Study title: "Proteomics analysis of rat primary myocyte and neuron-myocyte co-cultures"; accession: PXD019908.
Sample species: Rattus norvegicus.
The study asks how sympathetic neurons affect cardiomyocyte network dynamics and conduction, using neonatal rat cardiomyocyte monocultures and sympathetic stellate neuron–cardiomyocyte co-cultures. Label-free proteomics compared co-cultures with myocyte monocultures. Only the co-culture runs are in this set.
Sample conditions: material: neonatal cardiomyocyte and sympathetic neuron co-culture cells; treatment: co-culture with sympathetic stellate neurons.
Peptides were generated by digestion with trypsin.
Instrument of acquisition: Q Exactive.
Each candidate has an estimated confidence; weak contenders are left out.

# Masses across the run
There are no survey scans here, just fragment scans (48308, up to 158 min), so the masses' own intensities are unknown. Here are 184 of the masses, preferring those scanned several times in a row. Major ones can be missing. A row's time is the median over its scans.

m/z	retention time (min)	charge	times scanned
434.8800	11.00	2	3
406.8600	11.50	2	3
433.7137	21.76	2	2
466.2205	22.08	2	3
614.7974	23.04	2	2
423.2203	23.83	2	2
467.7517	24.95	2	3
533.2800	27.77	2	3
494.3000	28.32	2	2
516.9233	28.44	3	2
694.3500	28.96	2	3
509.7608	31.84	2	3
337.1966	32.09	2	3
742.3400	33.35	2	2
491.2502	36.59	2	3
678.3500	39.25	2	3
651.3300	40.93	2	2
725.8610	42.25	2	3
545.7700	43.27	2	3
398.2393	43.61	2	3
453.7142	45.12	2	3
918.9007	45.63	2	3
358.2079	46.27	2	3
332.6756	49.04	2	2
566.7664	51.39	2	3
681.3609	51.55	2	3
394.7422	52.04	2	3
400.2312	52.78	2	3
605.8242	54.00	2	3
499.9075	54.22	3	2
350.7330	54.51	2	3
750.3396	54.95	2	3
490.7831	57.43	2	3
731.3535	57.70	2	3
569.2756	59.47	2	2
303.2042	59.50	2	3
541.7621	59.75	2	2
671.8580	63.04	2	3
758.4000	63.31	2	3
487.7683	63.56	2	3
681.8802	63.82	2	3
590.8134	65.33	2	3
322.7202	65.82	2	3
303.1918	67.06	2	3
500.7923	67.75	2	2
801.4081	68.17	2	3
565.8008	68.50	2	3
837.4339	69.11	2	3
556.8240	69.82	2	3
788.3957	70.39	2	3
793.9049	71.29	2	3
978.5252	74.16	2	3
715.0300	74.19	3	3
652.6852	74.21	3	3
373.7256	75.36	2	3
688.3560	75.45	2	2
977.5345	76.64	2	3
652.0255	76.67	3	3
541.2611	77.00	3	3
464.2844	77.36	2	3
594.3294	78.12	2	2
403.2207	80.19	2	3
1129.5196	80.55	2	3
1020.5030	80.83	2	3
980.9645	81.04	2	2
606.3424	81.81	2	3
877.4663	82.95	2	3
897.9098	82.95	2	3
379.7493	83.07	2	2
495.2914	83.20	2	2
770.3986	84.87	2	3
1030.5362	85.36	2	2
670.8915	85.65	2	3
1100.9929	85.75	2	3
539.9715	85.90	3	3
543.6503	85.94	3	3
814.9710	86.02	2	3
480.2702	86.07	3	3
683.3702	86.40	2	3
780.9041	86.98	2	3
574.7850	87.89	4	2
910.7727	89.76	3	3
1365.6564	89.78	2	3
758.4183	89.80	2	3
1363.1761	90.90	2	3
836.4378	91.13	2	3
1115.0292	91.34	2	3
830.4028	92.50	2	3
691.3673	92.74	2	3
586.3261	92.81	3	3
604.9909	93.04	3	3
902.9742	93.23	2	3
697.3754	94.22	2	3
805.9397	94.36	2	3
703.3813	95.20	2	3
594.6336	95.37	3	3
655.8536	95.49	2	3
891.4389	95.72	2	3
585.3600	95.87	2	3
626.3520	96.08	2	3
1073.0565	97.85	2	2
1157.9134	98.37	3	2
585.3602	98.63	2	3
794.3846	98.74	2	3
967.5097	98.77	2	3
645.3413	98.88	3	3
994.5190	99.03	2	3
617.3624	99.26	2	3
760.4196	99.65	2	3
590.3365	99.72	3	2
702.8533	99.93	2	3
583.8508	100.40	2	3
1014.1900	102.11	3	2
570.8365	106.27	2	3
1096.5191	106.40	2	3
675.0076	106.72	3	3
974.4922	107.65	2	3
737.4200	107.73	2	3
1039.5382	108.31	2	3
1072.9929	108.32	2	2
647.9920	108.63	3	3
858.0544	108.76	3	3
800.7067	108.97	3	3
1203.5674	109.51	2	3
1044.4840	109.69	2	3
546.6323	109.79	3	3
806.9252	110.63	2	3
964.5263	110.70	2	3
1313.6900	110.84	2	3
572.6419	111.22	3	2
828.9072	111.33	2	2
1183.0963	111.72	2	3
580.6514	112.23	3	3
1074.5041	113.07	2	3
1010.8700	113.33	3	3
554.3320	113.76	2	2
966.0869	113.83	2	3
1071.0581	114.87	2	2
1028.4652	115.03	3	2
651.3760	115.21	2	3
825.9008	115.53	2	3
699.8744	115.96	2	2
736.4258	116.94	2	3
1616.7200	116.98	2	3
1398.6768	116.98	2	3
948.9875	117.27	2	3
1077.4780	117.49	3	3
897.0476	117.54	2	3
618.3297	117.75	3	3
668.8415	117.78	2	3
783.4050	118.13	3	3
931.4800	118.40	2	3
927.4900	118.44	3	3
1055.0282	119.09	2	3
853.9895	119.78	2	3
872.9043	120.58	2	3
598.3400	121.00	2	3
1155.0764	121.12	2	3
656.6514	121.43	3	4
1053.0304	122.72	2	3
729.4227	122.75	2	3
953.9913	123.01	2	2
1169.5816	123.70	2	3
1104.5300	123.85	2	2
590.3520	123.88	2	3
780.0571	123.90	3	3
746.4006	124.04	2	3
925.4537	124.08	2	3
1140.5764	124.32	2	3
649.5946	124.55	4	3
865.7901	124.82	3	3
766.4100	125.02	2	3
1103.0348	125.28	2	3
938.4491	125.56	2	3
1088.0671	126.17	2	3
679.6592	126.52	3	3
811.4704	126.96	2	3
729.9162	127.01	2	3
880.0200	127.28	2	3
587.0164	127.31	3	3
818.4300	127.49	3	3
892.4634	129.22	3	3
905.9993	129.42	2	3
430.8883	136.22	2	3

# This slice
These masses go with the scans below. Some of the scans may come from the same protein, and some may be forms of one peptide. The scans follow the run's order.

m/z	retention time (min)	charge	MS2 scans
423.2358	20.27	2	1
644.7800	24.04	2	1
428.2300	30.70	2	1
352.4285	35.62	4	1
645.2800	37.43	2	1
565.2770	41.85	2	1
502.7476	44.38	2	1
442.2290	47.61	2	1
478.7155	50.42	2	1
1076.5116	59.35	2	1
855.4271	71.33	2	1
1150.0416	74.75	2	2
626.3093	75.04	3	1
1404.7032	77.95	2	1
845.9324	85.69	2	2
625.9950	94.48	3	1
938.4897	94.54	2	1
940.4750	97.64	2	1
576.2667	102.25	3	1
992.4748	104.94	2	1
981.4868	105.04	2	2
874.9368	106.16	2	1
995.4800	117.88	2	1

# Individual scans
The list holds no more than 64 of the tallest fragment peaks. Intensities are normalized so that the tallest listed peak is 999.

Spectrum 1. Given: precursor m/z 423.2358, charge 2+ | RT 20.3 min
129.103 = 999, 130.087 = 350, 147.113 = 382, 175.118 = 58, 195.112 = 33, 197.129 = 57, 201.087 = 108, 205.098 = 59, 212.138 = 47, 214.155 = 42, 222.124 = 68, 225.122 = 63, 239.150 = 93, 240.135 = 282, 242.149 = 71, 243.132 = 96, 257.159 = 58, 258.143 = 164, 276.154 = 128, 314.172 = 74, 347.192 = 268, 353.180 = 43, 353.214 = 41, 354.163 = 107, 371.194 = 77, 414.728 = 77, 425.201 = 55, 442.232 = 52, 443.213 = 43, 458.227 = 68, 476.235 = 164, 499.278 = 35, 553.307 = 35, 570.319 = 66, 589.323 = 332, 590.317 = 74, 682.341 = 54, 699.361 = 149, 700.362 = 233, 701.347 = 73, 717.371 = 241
Assigned peaks:
mz,ion
129.103,y1-H2O
130.087,y1-NH3
147.113,y1
201.087,internal EA
214.155,internal QL-CO
225.122,internal LE-H2O
239.150,b2-H2O
240.135,b2-NH3
242.149,internal QL
243.132,internal LE
257.159,b2
258.143,y2-H2O
276.154,y2
314.172,internal LEA
347.192,y3
353.214,b3-NH3
414.728,precursor-NH3++
443.213,internal LEAE
458.227,y4-H2O
476.235,y4
499.278,b4
553.307,b5-NH3
570.319,b5
589.323,y5
682.341,b6-NH3
699.361,b6
700.362,y6-NH3
717.371,y6
Likeliest peptide: KQLEAEK (90%)
From: Myosin-7 (Myh7, P02564)

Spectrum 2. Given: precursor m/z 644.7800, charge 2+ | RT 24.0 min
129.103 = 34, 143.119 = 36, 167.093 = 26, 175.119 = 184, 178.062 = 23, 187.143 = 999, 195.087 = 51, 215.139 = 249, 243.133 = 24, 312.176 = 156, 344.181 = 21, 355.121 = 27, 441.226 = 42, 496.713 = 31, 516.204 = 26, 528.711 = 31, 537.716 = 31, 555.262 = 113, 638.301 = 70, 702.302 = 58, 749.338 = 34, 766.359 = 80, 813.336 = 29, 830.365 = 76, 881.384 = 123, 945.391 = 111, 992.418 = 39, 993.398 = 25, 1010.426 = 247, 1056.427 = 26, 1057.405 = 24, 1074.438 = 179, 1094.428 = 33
Assigned peaks:
mz,ion
175.119,y1
187.143,a2
215.139,b2
243.133,internal LE
312.176,y2
344.181,b3
441.226,y3
528.711,y8-H2O++
537.716,y8++
555.262,y4
638.301,y5-CH4SO
702.302,y5
766.359,y6-CH4SO
813.336,y6-NH3
830.365,y6
881.384,y7-CH4SO
945.391,y7
1010.426,y8-CH4SO
1056.427,y8-H2O
1057.405,y8-NH3
1074.438,y8
Likeliest peptide: TLEDQM[Oxidation]NEHR (99%)
From: Myosin-7 (Myh7, P02564)

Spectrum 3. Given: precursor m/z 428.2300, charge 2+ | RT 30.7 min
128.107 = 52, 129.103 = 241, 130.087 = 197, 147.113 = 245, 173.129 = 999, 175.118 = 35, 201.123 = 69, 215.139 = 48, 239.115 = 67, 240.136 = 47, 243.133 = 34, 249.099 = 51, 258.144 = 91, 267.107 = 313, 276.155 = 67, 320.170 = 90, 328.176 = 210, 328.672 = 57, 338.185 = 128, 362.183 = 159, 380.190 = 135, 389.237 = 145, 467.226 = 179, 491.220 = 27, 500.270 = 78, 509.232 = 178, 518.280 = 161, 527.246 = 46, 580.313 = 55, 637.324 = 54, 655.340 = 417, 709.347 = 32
Assigned peaks:
mz,ion
129.103,y1-H2O
130.087,y1-NH3
147.113,y1
173.129,a2
201.123,b2
215.139,internal EL-CO
239.115,internal HE-CO
243.133,internal EL
249.099,internal HE-H2O
258.144,y2-H2O
267.107,internal HE
276.155,y2
320.170,b3-H2O
328.176,y5++
338.185,b3
389.237,y3
467.226,b4
500.270,y4-H2O
509.232,internal HELE
518.280,y4
580.313,b5
637.324,y5-H2O
655.340,y5
709.347,b6
Likeliest peptide: SIHELEK (98%)
From: Myosin-7 (Myh7, P02564) (or a close relative)

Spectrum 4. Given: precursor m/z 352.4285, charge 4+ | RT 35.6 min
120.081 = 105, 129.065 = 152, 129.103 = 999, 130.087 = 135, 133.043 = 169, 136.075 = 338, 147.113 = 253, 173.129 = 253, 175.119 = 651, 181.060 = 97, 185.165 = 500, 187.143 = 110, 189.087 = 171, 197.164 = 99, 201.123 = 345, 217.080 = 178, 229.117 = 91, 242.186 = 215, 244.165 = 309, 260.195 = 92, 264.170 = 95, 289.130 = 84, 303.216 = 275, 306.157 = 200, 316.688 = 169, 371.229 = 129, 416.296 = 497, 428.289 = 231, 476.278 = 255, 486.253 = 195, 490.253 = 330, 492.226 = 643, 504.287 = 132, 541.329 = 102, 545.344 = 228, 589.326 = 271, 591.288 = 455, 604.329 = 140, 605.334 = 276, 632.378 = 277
Assigned peaks:
mz,ion
133.043,imm(C(cam))
175.119,y1
242.186,b2
264.170,y4-H2O++
303.216,y2
316.688,y5++
371.229,b3
416.296,y3
486.253,b4
545.344,y4
632.378,y5
Likeliest peptide: KLEDEC[Carbamidomethyl]SELKR (99%)
From: Myosin-7 (Myh7, P02564)

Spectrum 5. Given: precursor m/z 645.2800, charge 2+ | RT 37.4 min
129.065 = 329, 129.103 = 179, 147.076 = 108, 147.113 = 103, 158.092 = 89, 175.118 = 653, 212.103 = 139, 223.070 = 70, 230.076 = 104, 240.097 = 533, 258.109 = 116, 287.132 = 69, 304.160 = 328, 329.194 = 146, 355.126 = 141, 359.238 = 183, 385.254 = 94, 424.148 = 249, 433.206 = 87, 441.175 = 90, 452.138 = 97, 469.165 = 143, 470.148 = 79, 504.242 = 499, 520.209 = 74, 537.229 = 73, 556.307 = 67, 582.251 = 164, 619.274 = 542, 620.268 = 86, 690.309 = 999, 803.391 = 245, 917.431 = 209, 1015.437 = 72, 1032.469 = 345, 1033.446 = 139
Assigned peaks:
mz,ion
158.092,y1-NH3
175.118,y1
230.076,internal DN
240.097,b2-H2O
258.109,b2
287.132,y2-NH3
304.160,y2
355.126,b3-H2O
433.206,y3
469.165,b4-H2O
470.148,b4-NH3
504.242,y4
582.251,b5-H2O
619.274,y5
690.309,y6
803.391,y7
917.431,y8
1015.437,y9-NH3
1032.469,y9
Likeliest peptide: EQDNLADAEER (99%)
From: Myosin-7 (Myh7, P02564) (or a close relative)

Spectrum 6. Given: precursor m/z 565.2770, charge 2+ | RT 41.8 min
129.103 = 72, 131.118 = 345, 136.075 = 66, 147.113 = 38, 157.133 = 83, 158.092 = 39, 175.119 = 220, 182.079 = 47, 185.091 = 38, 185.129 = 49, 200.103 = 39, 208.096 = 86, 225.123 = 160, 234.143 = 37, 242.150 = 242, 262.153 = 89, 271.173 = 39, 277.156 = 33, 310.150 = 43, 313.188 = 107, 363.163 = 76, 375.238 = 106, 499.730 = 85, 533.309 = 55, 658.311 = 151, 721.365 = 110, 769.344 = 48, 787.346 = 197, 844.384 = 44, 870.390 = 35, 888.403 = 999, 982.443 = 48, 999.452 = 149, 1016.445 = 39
Assigned peaks:
mz,ion
158.092,y1-NH3
175.119,y1
225.123,b2-NH3
242.150,b2
262.153,y2
375.238,y3
499.730,y9-H2O++
658.311,y6
769.344,y7-H2O
787.346,y7
870.390,y8-H2O
888.403,y8
999.452,y9-NH3
1016.445,y9
Likeliest peptide: LQTEN[Ammonia-loss]GELSR (70%)
From: Myosin-7 (Myh7, P02564), if the peptide is right

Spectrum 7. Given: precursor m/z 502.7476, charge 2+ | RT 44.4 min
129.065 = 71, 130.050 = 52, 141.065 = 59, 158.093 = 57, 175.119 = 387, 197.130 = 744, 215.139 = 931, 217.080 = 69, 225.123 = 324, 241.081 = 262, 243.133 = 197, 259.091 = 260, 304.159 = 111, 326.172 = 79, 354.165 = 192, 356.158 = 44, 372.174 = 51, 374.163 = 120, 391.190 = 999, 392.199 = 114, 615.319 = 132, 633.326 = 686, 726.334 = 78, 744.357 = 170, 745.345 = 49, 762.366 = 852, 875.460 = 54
Assigned peaks:
mz,ion
158.093,y1-NH3
175.119,y1
215.139,a2
217.080,internal SE
225.123,b2-H2O
241.081,internal EE-H2O
243.133,b2
259.091,internal EE
304.159,y2
354.165,b3-H2O
372.174,b3
374.163,y3-NH3
391.190,y3
615.319,y5-H2O
633.326,y5
744.357,y6-H2O
745.345,y6-NH3
762.366,y6
875.460,y7
Likeliest peptide: ELEELSER (50%); alternatively ELEEISER (50%)
The I/L forms fit the peaks equally well.
From: Myosin-7 (Myh7, P02564) (or a close relative)

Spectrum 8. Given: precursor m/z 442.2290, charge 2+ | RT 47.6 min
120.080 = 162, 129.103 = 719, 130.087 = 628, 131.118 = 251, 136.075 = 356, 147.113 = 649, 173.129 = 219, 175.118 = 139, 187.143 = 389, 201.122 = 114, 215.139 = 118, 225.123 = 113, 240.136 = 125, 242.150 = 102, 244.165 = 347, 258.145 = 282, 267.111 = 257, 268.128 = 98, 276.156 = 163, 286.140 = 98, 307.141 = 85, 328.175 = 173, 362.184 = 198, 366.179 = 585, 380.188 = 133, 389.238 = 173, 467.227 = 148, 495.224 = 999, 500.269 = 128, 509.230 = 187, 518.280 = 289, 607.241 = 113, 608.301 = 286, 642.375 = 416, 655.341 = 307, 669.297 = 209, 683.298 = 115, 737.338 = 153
Compared with scan 3, the neutral mass is about 28.00 Da heavier. Recurring here: that scan's y1, y2, y3, y4, y5 and y5++. Moved by the same mass: scan 3's b3 to 366.179, b4 to 495.224, b5 to 608.301, b6 to 737.338.
Assigned peaks:
mz,ion
129.103,y1-H2O
130.087,y1-NH3
147.113,y1
201.122,a2
258.145,y2-H2O
267.111,internal HE
276.156,y2
328.175,y5++
366.179,b3
389.238,y3
467.227,a4
495.224,b4
500.269,y4-H2O
518.280,y4
608.301,b5
655.341,y5
737.338,b6
Likeliest peptide: [Formyl]-SIHELEK (85%)
From: Myosin-7 (Myh7, P02564) (or a close relative)

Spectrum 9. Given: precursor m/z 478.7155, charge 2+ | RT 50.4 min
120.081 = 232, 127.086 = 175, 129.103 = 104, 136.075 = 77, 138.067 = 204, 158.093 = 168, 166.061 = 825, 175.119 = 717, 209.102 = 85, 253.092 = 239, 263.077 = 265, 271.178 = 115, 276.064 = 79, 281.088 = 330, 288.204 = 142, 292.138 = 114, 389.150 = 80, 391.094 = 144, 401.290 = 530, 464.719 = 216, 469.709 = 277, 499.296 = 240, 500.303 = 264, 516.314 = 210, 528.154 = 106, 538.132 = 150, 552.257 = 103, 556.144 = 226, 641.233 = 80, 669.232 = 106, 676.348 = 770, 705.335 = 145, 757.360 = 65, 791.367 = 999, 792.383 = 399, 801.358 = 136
Assigned peaks:
mz,ion
138.067,a1
158.093,y1-NH3
166.061,b1
175.119,y1
253.092,a2
263.077,b2-H2O
271.178,y2-NH3
276.064,internal DC[Carbamidomethyl]
281.088,b2
288.204,y2
389.150,internal C[Carbamidomethyl]DL
391.094,internal DC[Carbamidomethyl]D
401.290,y3
469.709,precursor-H2O++
499.296,y4-NH3
516.314,y4
528.154,a4
538.132,b4-H2O
556.144,b4
641.233,a5
669.232,b5
676.348,y5
791.367,y6
Likeliest peptide: [Formyl]-HDC[Carbamidomethyl]DLLR (90%)
From: Myosin-7 (Myh7, P02564) (or a close relative)

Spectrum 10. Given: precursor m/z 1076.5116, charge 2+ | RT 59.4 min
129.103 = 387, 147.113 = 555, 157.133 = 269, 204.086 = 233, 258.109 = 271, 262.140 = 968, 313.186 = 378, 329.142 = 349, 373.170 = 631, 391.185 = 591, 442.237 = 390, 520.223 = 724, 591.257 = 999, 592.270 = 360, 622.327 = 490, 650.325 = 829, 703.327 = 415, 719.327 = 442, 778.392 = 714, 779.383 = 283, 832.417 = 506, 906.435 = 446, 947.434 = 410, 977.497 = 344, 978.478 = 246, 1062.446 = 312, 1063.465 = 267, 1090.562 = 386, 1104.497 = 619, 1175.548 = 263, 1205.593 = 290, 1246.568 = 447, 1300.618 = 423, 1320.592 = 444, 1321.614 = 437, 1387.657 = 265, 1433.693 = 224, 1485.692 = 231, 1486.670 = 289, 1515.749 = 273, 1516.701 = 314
Assigned peaks:
mz,ion
129.103,y1-H2O
147.113,y1
157.133,a2
258.109,internal QE
262.140,y2
313.186,b3
373.170,y3-H2O
391.185,y3
442.237,b4
520.223,y4
591.257,y5
650.325,b6
719.327,y6
778.392,b7
832.417,y7
906.435,b8
947.434,y8
977.497,b9
1062.446,y9
1090.562,b10
1175.548,y10
1205.593,b11
1246.568,y11
1320.592,b12
1433.693,b13
1485.692,y13-NH3
Likeliest peptide: ALQEAHQQALDDLQAEEDK (99%)
From: Myosin-7 (Myh7, P02564) (or a close relative)

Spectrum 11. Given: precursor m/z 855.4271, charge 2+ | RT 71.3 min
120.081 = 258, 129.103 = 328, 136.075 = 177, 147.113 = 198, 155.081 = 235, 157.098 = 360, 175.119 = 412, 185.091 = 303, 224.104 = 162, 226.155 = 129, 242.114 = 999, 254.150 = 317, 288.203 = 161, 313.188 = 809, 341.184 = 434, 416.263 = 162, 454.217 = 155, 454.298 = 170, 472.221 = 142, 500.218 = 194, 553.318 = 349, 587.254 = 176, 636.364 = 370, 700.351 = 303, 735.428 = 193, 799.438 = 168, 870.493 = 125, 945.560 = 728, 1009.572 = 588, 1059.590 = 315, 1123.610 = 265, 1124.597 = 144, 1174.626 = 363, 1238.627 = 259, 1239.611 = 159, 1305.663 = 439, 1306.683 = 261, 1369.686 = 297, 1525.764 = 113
Assigned peaks:
mz,ion
155.081,internal PG
157.098,a2
175.119,y1
185.091,b2
224.104,b3-H2O
242.114,b3
254.150,internal PGV
288.203,y2
313.188,a4
341.184,b4
416.263,y3
454.217,b5-H2O
472.221,b5
500.218,internal PGVMD
553.318,y4
587.254,b6
700.351,y5
735.428,y6-CH4SO
799.438,y6
945.560,y8-CH4SO
1009.572,y8
1123.610,y9
1238.627,y10
1369.686,y11
1525.764,y13
Likeliest peptide: SPGVMDNPLVM[Oxidation]HQLR (99%)
From: Myosin-7 (Myh7, P02564)

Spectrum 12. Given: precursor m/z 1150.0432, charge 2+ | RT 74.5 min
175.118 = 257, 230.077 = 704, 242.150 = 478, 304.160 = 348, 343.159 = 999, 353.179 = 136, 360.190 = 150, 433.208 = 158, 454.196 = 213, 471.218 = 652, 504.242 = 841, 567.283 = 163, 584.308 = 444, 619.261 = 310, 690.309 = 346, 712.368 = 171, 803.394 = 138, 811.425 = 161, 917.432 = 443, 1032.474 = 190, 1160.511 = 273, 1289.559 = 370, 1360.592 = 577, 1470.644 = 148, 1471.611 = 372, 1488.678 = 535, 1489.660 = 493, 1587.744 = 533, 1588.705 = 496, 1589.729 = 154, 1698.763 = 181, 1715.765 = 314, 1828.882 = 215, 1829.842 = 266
Against scan 5, this peptide measures about 1009.53 Da heavier. Recurring here: that scan's y2, y3, y4, y5, y6, y7, y8 and y9.
Assigned peaks:
mz,ion
175.118,y1
230.077,b2
242.150,internal LQ
304.160,y2
343.159,b3
433.208,y3
454.196,b4-NH3
471.218,b4
504.242,y4
567.283,b5-NH3
584.308,b5
619.261,y5
690.309,y6
712.368,b6
803.394,y7
811.425,b7
917.432,y8
1032.474,y9
1160.511,y10
1289.559,y11
1360.592,y12
1470.644,y13-H2O
1471.611,y13-NH3
1488.678,y13
1587.744,y14
1698.763,y15-NH3
1715.765,y15
1828.882,y16
Likeliest peptide: NDLQLQVQAEQDNLADAEER (99%)
From: Myosin-7 (Myh7, P02564) (or a close relative)

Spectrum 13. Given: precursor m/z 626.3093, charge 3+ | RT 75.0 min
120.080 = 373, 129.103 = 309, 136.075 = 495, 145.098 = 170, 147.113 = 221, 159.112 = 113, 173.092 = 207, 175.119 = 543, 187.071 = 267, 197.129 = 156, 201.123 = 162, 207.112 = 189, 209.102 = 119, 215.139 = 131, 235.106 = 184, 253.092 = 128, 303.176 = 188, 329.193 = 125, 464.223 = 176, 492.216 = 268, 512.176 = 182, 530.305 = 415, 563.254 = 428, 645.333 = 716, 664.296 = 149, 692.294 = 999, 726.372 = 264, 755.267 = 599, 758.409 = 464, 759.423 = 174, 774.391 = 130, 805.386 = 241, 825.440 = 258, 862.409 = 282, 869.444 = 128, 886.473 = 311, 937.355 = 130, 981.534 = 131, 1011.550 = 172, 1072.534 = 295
Assigned peaks:
mz,ion
175.119,y1
187.071,internal GE
209.102,b2
303.176,y2
464.223,a5
492.216,b5
530.305,y4
563.254,b6
645.333,y5
692.294,b7
758.409,y6
805.386,b8
862.409,b9
869.444,y7-NH3
886.473,y7
1072.534,y9
Likeliest peptide: HAD[Dehydrated]SVAELGEQIDNLQR (80%); alternatively HADS[Dehydrated]VAELGEQIDNLQR (5%)
Same sequence; the site is what is uncertain.
From: Myosin-7 (Myh7, P02564) (or a close relative)

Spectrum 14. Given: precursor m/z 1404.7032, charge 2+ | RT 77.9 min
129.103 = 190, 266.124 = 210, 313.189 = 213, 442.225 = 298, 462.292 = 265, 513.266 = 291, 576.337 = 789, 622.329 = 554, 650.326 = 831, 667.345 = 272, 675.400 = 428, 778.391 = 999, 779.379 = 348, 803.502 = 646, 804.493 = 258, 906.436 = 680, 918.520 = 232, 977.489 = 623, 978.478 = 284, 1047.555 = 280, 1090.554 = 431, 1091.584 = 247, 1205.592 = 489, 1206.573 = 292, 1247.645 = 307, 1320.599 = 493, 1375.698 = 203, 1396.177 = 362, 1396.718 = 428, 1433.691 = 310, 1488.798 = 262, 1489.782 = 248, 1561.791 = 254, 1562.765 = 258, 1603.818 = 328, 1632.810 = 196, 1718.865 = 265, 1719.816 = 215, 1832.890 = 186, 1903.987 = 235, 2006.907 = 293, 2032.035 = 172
Relative to scan 10, the neutral mass is about 656.38 Da heavier. Shared peaks include scan 10's b6, b7, b8, b9, b10, b11, b12 and b13. Shifted by that mass: scan 10's y1 to 803.502 (y7 here), y2 to 918.520 (y8 here), y3 to 1047.555 (y9 here), y5 to 1247.645 (y11 here), y6 to 1375.698 (y12 here).
Assigned peaks:
mz,ion
129.103,y1-H2O
266.124,internal HQ
313.189,b3
442.225,b4
462.292,y4
513.266,b5
576.337,y5
622.329,a6
650.326,b6
675.400,y6
778.391,b7
803.502,y7
906.436,b8
918.520,y8
977.489,b9
1047.555,y9
1090.554,b10
1205.592,b11
1247.645,y11
1320.599,b12
1375.698,y12
1396.177,precursor-NH3++
1433.691,b13
1488.798,y13
1561.791,b14
1603.818,y14
1632.810,b15
1718.865,y15
Likeliest peptide: ALQEAHQQALDDLQAEEDKVNTLTK (99%)
From: Myosin-7 (Myh7, P02564) (or a close relative)

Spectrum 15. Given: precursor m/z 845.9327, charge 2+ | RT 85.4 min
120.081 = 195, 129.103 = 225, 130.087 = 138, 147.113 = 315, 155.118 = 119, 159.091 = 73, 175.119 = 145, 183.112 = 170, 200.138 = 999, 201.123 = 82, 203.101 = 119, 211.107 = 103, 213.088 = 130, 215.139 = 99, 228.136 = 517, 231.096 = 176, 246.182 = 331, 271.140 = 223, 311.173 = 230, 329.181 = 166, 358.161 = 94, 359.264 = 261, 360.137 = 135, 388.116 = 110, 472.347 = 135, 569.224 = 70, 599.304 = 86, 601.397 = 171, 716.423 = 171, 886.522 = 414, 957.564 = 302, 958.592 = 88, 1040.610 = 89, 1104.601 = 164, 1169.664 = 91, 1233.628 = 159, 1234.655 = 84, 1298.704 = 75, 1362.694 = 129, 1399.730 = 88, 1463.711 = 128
Assigned peaks:
mz,ion
129.103,y1-H2O
130.087,y1-NH3
147.113,y1
200.138,a2
203.101,internal TE-CO
211.107,b2-NH3
213.088,internal TE-H2O
215.139,internal LT
228.136,b2
231.096,internal TE
246.182,y2
311.173,b3-H2O
329.181,b3
358.161,internal LDE
359.264,y3
472.347,y4
601.397,y5
716.423,y6
886.522,y8
957.564,y9
1104.601,y10
1233.628,y11
1362.694,y12
1399.730,y13-CH4SO
1463.711,y13
Likeliest peptide: NLTEEM[Oxidation]AGLDEIIVK (99%)
From: Myosin-7 (Myh7, P02564)

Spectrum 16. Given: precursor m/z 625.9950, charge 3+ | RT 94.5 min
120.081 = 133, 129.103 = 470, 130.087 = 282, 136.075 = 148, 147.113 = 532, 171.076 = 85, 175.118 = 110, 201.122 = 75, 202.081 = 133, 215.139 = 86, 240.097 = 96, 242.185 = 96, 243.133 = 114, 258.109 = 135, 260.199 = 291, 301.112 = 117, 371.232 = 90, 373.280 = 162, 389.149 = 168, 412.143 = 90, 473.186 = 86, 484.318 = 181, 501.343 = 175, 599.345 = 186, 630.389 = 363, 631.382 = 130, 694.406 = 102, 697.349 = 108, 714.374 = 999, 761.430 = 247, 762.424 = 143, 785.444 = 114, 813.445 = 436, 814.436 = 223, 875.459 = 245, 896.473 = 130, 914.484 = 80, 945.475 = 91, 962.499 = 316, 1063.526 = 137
Assigned peaks:
mz,ion
129.103,y1-H2O
130.087,y1-NH3
147.113,y1
242.185,b2
258.109,internal EQ
260.199,y2
371.232,b3
373.280,y3
389.149,internal MEQ
484.318,b4
501.343,y4
599.345,b5
630.389,y5
697.349,b6-NH3
714.374,b6
761.430,y6
785.444,a7
813.445,b7
875.459,y7
896.473,b8-H2O
914.484,b8
945.475,y8-NH3
962.499,y8
Likeliest peptide: KLELDDVTSNMEQIIK (99%)
From: Myosin-7 (Myh7, P02564)

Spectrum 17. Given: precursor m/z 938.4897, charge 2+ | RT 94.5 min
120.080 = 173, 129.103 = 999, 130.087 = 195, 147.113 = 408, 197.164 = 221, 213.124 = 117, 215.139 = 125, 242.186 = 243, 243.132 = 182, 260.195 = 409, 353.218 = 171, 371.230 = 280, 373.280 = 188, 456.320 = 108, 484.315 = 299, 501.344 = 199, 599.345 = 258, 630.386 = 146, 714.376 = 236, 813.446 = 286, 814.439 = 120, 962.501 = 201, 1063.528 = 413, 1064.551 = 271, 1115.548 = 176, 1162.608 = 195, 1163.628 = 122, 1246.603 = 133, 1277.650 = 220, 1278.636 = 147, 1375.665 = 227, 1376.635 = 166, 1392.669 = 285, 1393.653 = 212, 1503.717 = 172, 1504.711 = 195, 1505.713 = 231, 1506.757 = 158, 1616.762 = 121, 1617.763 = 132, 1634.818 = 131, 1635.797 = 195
Same neutral mass as scan 16, in a different charge state and at about the same time. Recurring here: scan 16's b6, b7, y1, y2, y3, y4, y5 and y8.
Assigned peaks:
mz,ion
129.103,y1-H2O
130.087,y1-NH3
147.113,y1
215.139,internal LE-CO
242.186,b2
243.132,internal LE
260.195,y2
353.218,b3-H2O
371.230,b3
373.280,y3
456.320,a4
484.315,b4
501.344,y4
599.345,b5
630.386,y5
714.376,b6
813.446,b7
962.501,y8
1063.528,y9
1115.548,b10
1162.608,y10
1246.603,b11
1277.650,y11
1375.665,b12
1392.669,y12
1503.717,b13
1504.711,b13 isotope
1505.713,b13 2nd isotope
1616.762,b14
1617.763,y14-NH3
1634.818,y14
Likeliest peptide: KLELDDVTSNMEQIIK (99%)
From: Myosin-7 (Myh7, P02564)

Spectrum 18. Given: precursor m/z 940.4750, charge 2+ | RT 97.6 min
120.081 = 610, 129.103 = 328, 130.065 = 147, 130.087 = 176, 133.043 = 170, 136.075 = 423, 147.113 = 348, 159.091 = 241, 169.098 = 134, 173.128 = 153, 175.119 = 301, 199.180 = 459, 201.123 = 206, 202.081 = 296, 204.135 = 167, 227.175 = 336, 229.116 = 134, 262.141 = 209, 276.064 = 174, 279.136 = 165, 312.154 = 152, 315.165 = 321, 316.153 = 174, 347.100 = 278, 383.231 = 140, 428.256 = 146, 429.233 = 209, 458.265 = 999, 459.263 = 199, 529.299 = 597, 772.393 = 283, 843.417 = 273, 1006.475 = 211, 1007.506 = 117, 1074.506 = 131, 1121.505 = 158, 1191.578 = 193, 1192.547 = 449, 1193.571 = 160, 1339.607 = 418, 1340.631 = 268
Assigned peaks:
mz,ion
120.081,imm(F)
129.103,y1-H2O
130.087,y1-NH3
136.075,imm(Y)
147.113,y1
169.098,internal AP
173.128,internal LS-CO
199.180,a2
201.123,internal LS
202.081,internal SN
227.175,b2
262.141,y2
312.154,internal PVD
315.165,internal LSN
428.256,b4
458.265,y4
529.299,y5
772.393,y8
843.417,y9
1006.475,y10
1121.505,y11
1192.547,y12
1339.607,y13
Likeliest peptide: LLSNLFAN[Deamidated]YAGADAPVDK (99%)
From: Myosin-7 (Myh7, P02564)

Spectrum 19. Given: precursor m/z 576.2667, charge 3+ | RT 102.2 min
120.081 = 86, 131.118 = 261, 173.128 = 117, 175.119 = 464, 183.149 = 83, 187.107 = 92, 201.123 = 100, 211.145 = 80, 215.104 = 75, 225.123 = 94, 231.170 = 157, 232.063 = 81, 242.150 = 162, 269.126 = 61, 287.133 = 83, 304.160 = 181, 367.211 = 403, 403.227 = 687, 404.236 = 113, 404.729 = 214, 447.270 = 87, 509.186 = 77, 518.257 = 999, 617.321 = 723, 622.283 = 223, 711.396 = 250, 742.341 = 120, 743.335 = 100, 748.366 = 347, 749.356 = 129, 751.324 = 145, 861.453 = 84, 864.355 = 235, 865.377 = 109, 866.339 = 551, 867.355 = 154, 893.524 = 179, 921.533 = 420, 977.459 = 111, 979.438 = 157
Assigned peaks:
mz,ion
175.119,y1
187.107,internal VD-CO
215.104,internal VD
225.123,b2-NH3
242.150,b2
287.133,y2-NH3
304.160,y2
403.227,y3
509.186,b4
518.257,y4
617.321,y5
622.283,b5
743.335,y12++
748.366,y6
751.324,b6
861.453,y7
866.339,b7
979.438,b8
Likeliest peptide: LQNEIEDLMVDVER, carrying an aluminium ion in place of three protons (+23.958 Da) at an undetermined site (90%)
From: Myosin-7 (Myh7, P02564) (or a close relative)

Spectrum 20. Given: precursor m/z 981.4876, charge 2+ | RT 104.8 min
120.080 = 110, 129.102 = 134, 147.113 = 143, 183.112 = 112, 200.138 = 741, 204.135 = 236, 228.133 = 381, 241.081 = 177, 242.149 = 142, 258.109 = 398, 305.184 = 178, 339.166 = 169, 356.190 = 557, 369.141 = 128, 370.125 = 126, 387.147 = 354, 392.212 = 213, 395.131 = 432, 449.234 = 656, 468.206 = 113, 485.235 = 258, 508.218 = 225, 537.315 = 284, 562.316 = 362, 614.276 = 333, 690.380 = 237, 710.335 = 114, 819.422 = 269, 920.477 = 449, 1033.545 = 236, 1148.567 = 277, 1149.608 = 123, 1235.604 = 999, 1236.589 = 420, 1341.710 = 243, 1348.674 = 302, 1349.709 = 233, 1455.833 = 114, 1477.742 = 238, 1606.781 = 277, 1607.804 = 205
Assigned peaks:
mz,ion
129.102,y1-H2O
147.113,y1
200.138,a2
204.135,y2
228.133,b2
242.149,internal LQ
258.109,internal QE
305.184,y3
339.166,b3-NH3
356.190,b3
369.141,internal QEE-H2O
387.147,internal QEE
392.212,y4
449.234,y5
468.206,b4-NH3
485.235,b4
562.316,y6
614.276,b5
690.380,y7
710.335,b6-NH3
819.422,y8
920.477,y9
1033.545,y10
1148.567,y11
1235.604,y12
1348.674,y13
1477.742,y14
1606.781,y15
Likeliest peptide: NLQEEISDLTEQLGSTGK (99%)
From: Myosin-7 (Myh7, P02564)

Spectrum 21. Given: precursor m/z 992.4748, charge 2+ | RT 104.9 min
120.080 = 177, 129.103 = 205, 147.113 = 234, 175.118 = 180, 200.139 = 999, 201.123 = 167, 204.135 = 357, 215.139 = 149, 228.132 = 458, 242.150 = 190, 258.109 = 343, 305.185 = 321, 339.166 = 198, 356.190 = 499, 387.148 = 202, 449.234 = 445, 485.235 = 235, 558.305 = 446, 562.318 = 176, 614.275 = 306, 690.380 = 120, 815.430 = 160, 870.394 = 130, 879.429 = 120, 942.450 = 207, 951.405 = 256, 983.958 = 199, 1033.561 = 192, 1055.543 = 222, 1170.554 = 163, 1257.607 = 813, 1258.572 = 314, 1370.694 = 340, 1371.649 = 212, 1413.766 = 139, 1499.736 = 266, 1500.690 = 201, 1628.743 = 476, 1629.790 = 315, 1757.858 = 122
Against scan 20, the neutral mass is about 21.97 Da heavier. Recurring here: scan 20's b4, b5, y1, y2, y3, y5, y6 and y7. Moved by the same mass: scan 20's y9 to 942.450, y10 to 1055.543, y11 to 1170.554, y14 to 1499.736, y15 to 1628.743.
Assigned peaks:
mz,ion
129.103,y1-H2O
147.113,y1
200.139,a2
201.123,internal IS
204.135,y2
215.139,internal LT
228.132,b2
242.150,internal LQ
258.109,internal QE
305.185,y3
339.166,b3-NH3
356.190,b3
387.148,internal QEE
449.234,y5
485.235,b4
562.318,y6
614.275,b5
690.380,y7
870.394,y16-NH3++
942.450,y9
983.958,precursor-NH3++
1055.543,y10
1170.554,y11
1257.607,y12
1370.694,y13
1499.736,y14
1628.743,y15
Likeliest peptide: NLQEEISDLTEQLGSTGK plus a sodium ion in place of a proton (+21.982 Da), site not determined (90%)
From: Myosin-7 (Myh7, P02564)

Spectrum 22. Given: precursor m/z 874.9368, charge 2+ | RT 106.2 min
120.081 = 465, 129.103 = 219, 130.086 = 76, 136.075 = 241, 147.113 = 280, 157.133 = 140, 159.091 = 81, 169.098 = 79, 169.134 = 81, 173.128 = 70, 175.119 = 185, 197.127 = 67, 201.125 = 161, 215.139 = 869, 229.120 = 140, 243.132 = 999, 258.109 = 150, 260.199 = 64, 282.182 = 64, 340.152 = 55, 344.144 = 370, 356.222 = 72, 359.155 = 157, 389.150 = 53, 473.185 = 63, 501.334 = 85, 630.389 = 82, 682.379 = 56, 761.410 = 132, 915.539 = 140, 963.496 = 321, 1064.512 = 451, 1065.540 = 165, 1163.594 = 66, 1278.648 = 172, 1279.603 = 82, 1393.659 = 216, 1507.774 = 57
Compared with scan 16, the neutral mass is about 127.10 Da lighter. The peaks in common include scan 16's y1, y2, y4 and y5.
Assigned peaks:
mz,ion
129.103,y1-H2O
130.086,y1-NH3
147.113,y1
173.128,internal VT-CO
201.125,internal VT
215.139,a2
229.120,internal LD
243.132,b2
258.109,internal EQ
260.199,y2
344.144,internal LDD
356.222,b3
389.150,internal MEQ
501.334,y4
630.389,y5
761.410,y6
963.496,y8
1064.512,y9
1163.594,y10
1278.648,y11
1393.659,y12
Likeliest peptide: LELDDVTSN[Deamidated]MEQIIK (90%)
From: Myosin-7 (Myh7, P02564)

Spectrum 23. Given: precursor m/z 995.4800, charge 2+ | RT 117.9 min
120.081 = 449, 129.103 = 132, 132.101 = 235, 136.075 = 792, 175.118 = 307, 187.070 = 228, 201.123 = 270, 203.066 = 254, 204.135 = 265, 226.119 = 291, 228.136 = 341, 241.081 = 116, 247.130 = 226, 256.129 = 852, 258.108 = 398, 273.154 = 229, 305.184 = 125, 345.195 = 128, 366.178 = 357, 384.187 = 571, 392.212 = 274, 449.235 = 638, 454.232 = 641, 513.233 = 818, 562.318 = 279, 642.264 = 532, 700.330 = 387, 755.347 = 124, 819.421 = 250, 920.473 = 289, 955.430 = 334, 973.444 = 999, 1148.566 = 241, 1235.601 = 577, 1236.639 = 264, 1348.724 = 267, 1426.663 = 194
Relative to scan 20, the neutral mass is about 27.98 Da heavier. The peaks in common include that scan's y3, y4, y5, y6, y8, y9, y11 and y12. Shifted by that mass: that scan's b4 to 513.233, b5 to 642.264.
Assigned peaks:
mz,ion
129.103,y1-H2O
201.123,internal IS
203.066,internal SD
204.135,y2
228.136,a2
256.129,b2
258.108,internal QE
305.184,y3
366.178,b3-H2O
384.187,b3
392.212,y4
449.235,y5
513.233,b4
562.318,y6
642.264,b5
755.347,b6
819.421,y8
920.473,y9
1148.566,y11
1235.601,y12
Likeliest peptide: [Formyl]-NLQEEISDLTEQLGSTGK (90%)
From: Myosin-7 (Myh7, P02564)

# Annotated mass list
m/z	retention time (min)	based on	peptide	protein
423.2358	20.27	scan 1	KQLEAEK	Myh7
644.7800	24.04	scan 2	TLEDQM[Oxidation]NEHR	Myh7
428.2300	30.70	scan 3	SIHELEK	Myh7 (or a close relative)
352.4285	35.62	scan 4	KLEDEC[Carbamidomethyl]SELKR	Myh7
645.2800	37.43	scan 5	EQDNLADAEER	Myh7 (or a close relative)
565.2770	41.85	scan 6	LQTEN[Ammonia-loss]GELSR (uncertain)	Myh7, if the peptide is right
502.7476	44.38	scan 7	ELEELSER (I or L uncertain)	Myh7 (or a close relative)
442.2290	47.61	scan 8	[Formyl]-SIHELEK	Myh7 (or a close relative)
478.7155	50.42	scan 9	[Formyl]-HDC[Carbamidomethyl]DLLR	Myh7 (or a close relative)
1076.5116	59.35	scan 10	ALQEAHQQALDDLQAEEDK	Myh7 (or a close relative)
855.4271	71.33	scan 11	SPGVMDNPLVM[Oxidation]HQLR	Myh7
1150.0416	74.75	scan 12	NDLQLQVQAEQDNLADAEER	Myh7 (or a close relative)
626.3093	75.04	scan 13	HAD[Dehydrated]SVAELGEQIDNLQR (site uncertain)	Myh7 (or a close relative)
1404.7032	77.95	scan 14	ALQEAHQQALDDLQAEEDKVNTLTK	Myh7 (or a close relative)
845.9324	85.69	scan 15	NLTEEM[Oxidation]AGLDEIIVK	Myh7
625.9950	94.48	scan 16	KLELDDVTSNMEQIIK	Myh7
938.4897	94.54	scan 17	KLELDDVTSNMEQIIK	Myh7
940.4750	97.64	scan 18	LLSNLFAN[Deamidated]YAGADAPVDK	Myh7
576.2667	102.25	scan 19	LQNEIEDLMVDVER with an aluminium ion in place of three protons (+23.958 Da) (unlocalised)	Myh7 (or a close relative)
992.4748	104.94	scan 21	NLQEEISDLTEQLGSTGK, carrying a sodium ion in place of a proton (+21.982 Da) at an undetermined site	Myh7
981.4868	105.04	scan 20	NLQEEISDLTEQLGSTGK	Myh7
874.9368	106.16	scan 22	LELDDVTSN[Deamidated]MEQIIK	Myh7
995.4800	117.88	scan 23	[Formyl]-NLQEEISDLTEQLGSTGK	Myh7

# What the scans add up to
- Scans 1, 2, 3, 4, 5, 7, 8, 9, 10, 11, 12, 13, 14, 15, 16, 17, 18, 19, 20, 21, 22 and 23: 18 peptides of Myosin-7 (Myh7, P02564). These scans cover residues 616-633, 680-694, 885-904, 942-952, 977-991, 998-1022, 1142-1149, 1196-1212, 1225-1240, 1251-1260, 1338-1344, 1421-1434, 1504-1528 and 1531-1537 of its 1935 residues. 9 of the peptides could also come from a close relative. Scan 6 may belong here too.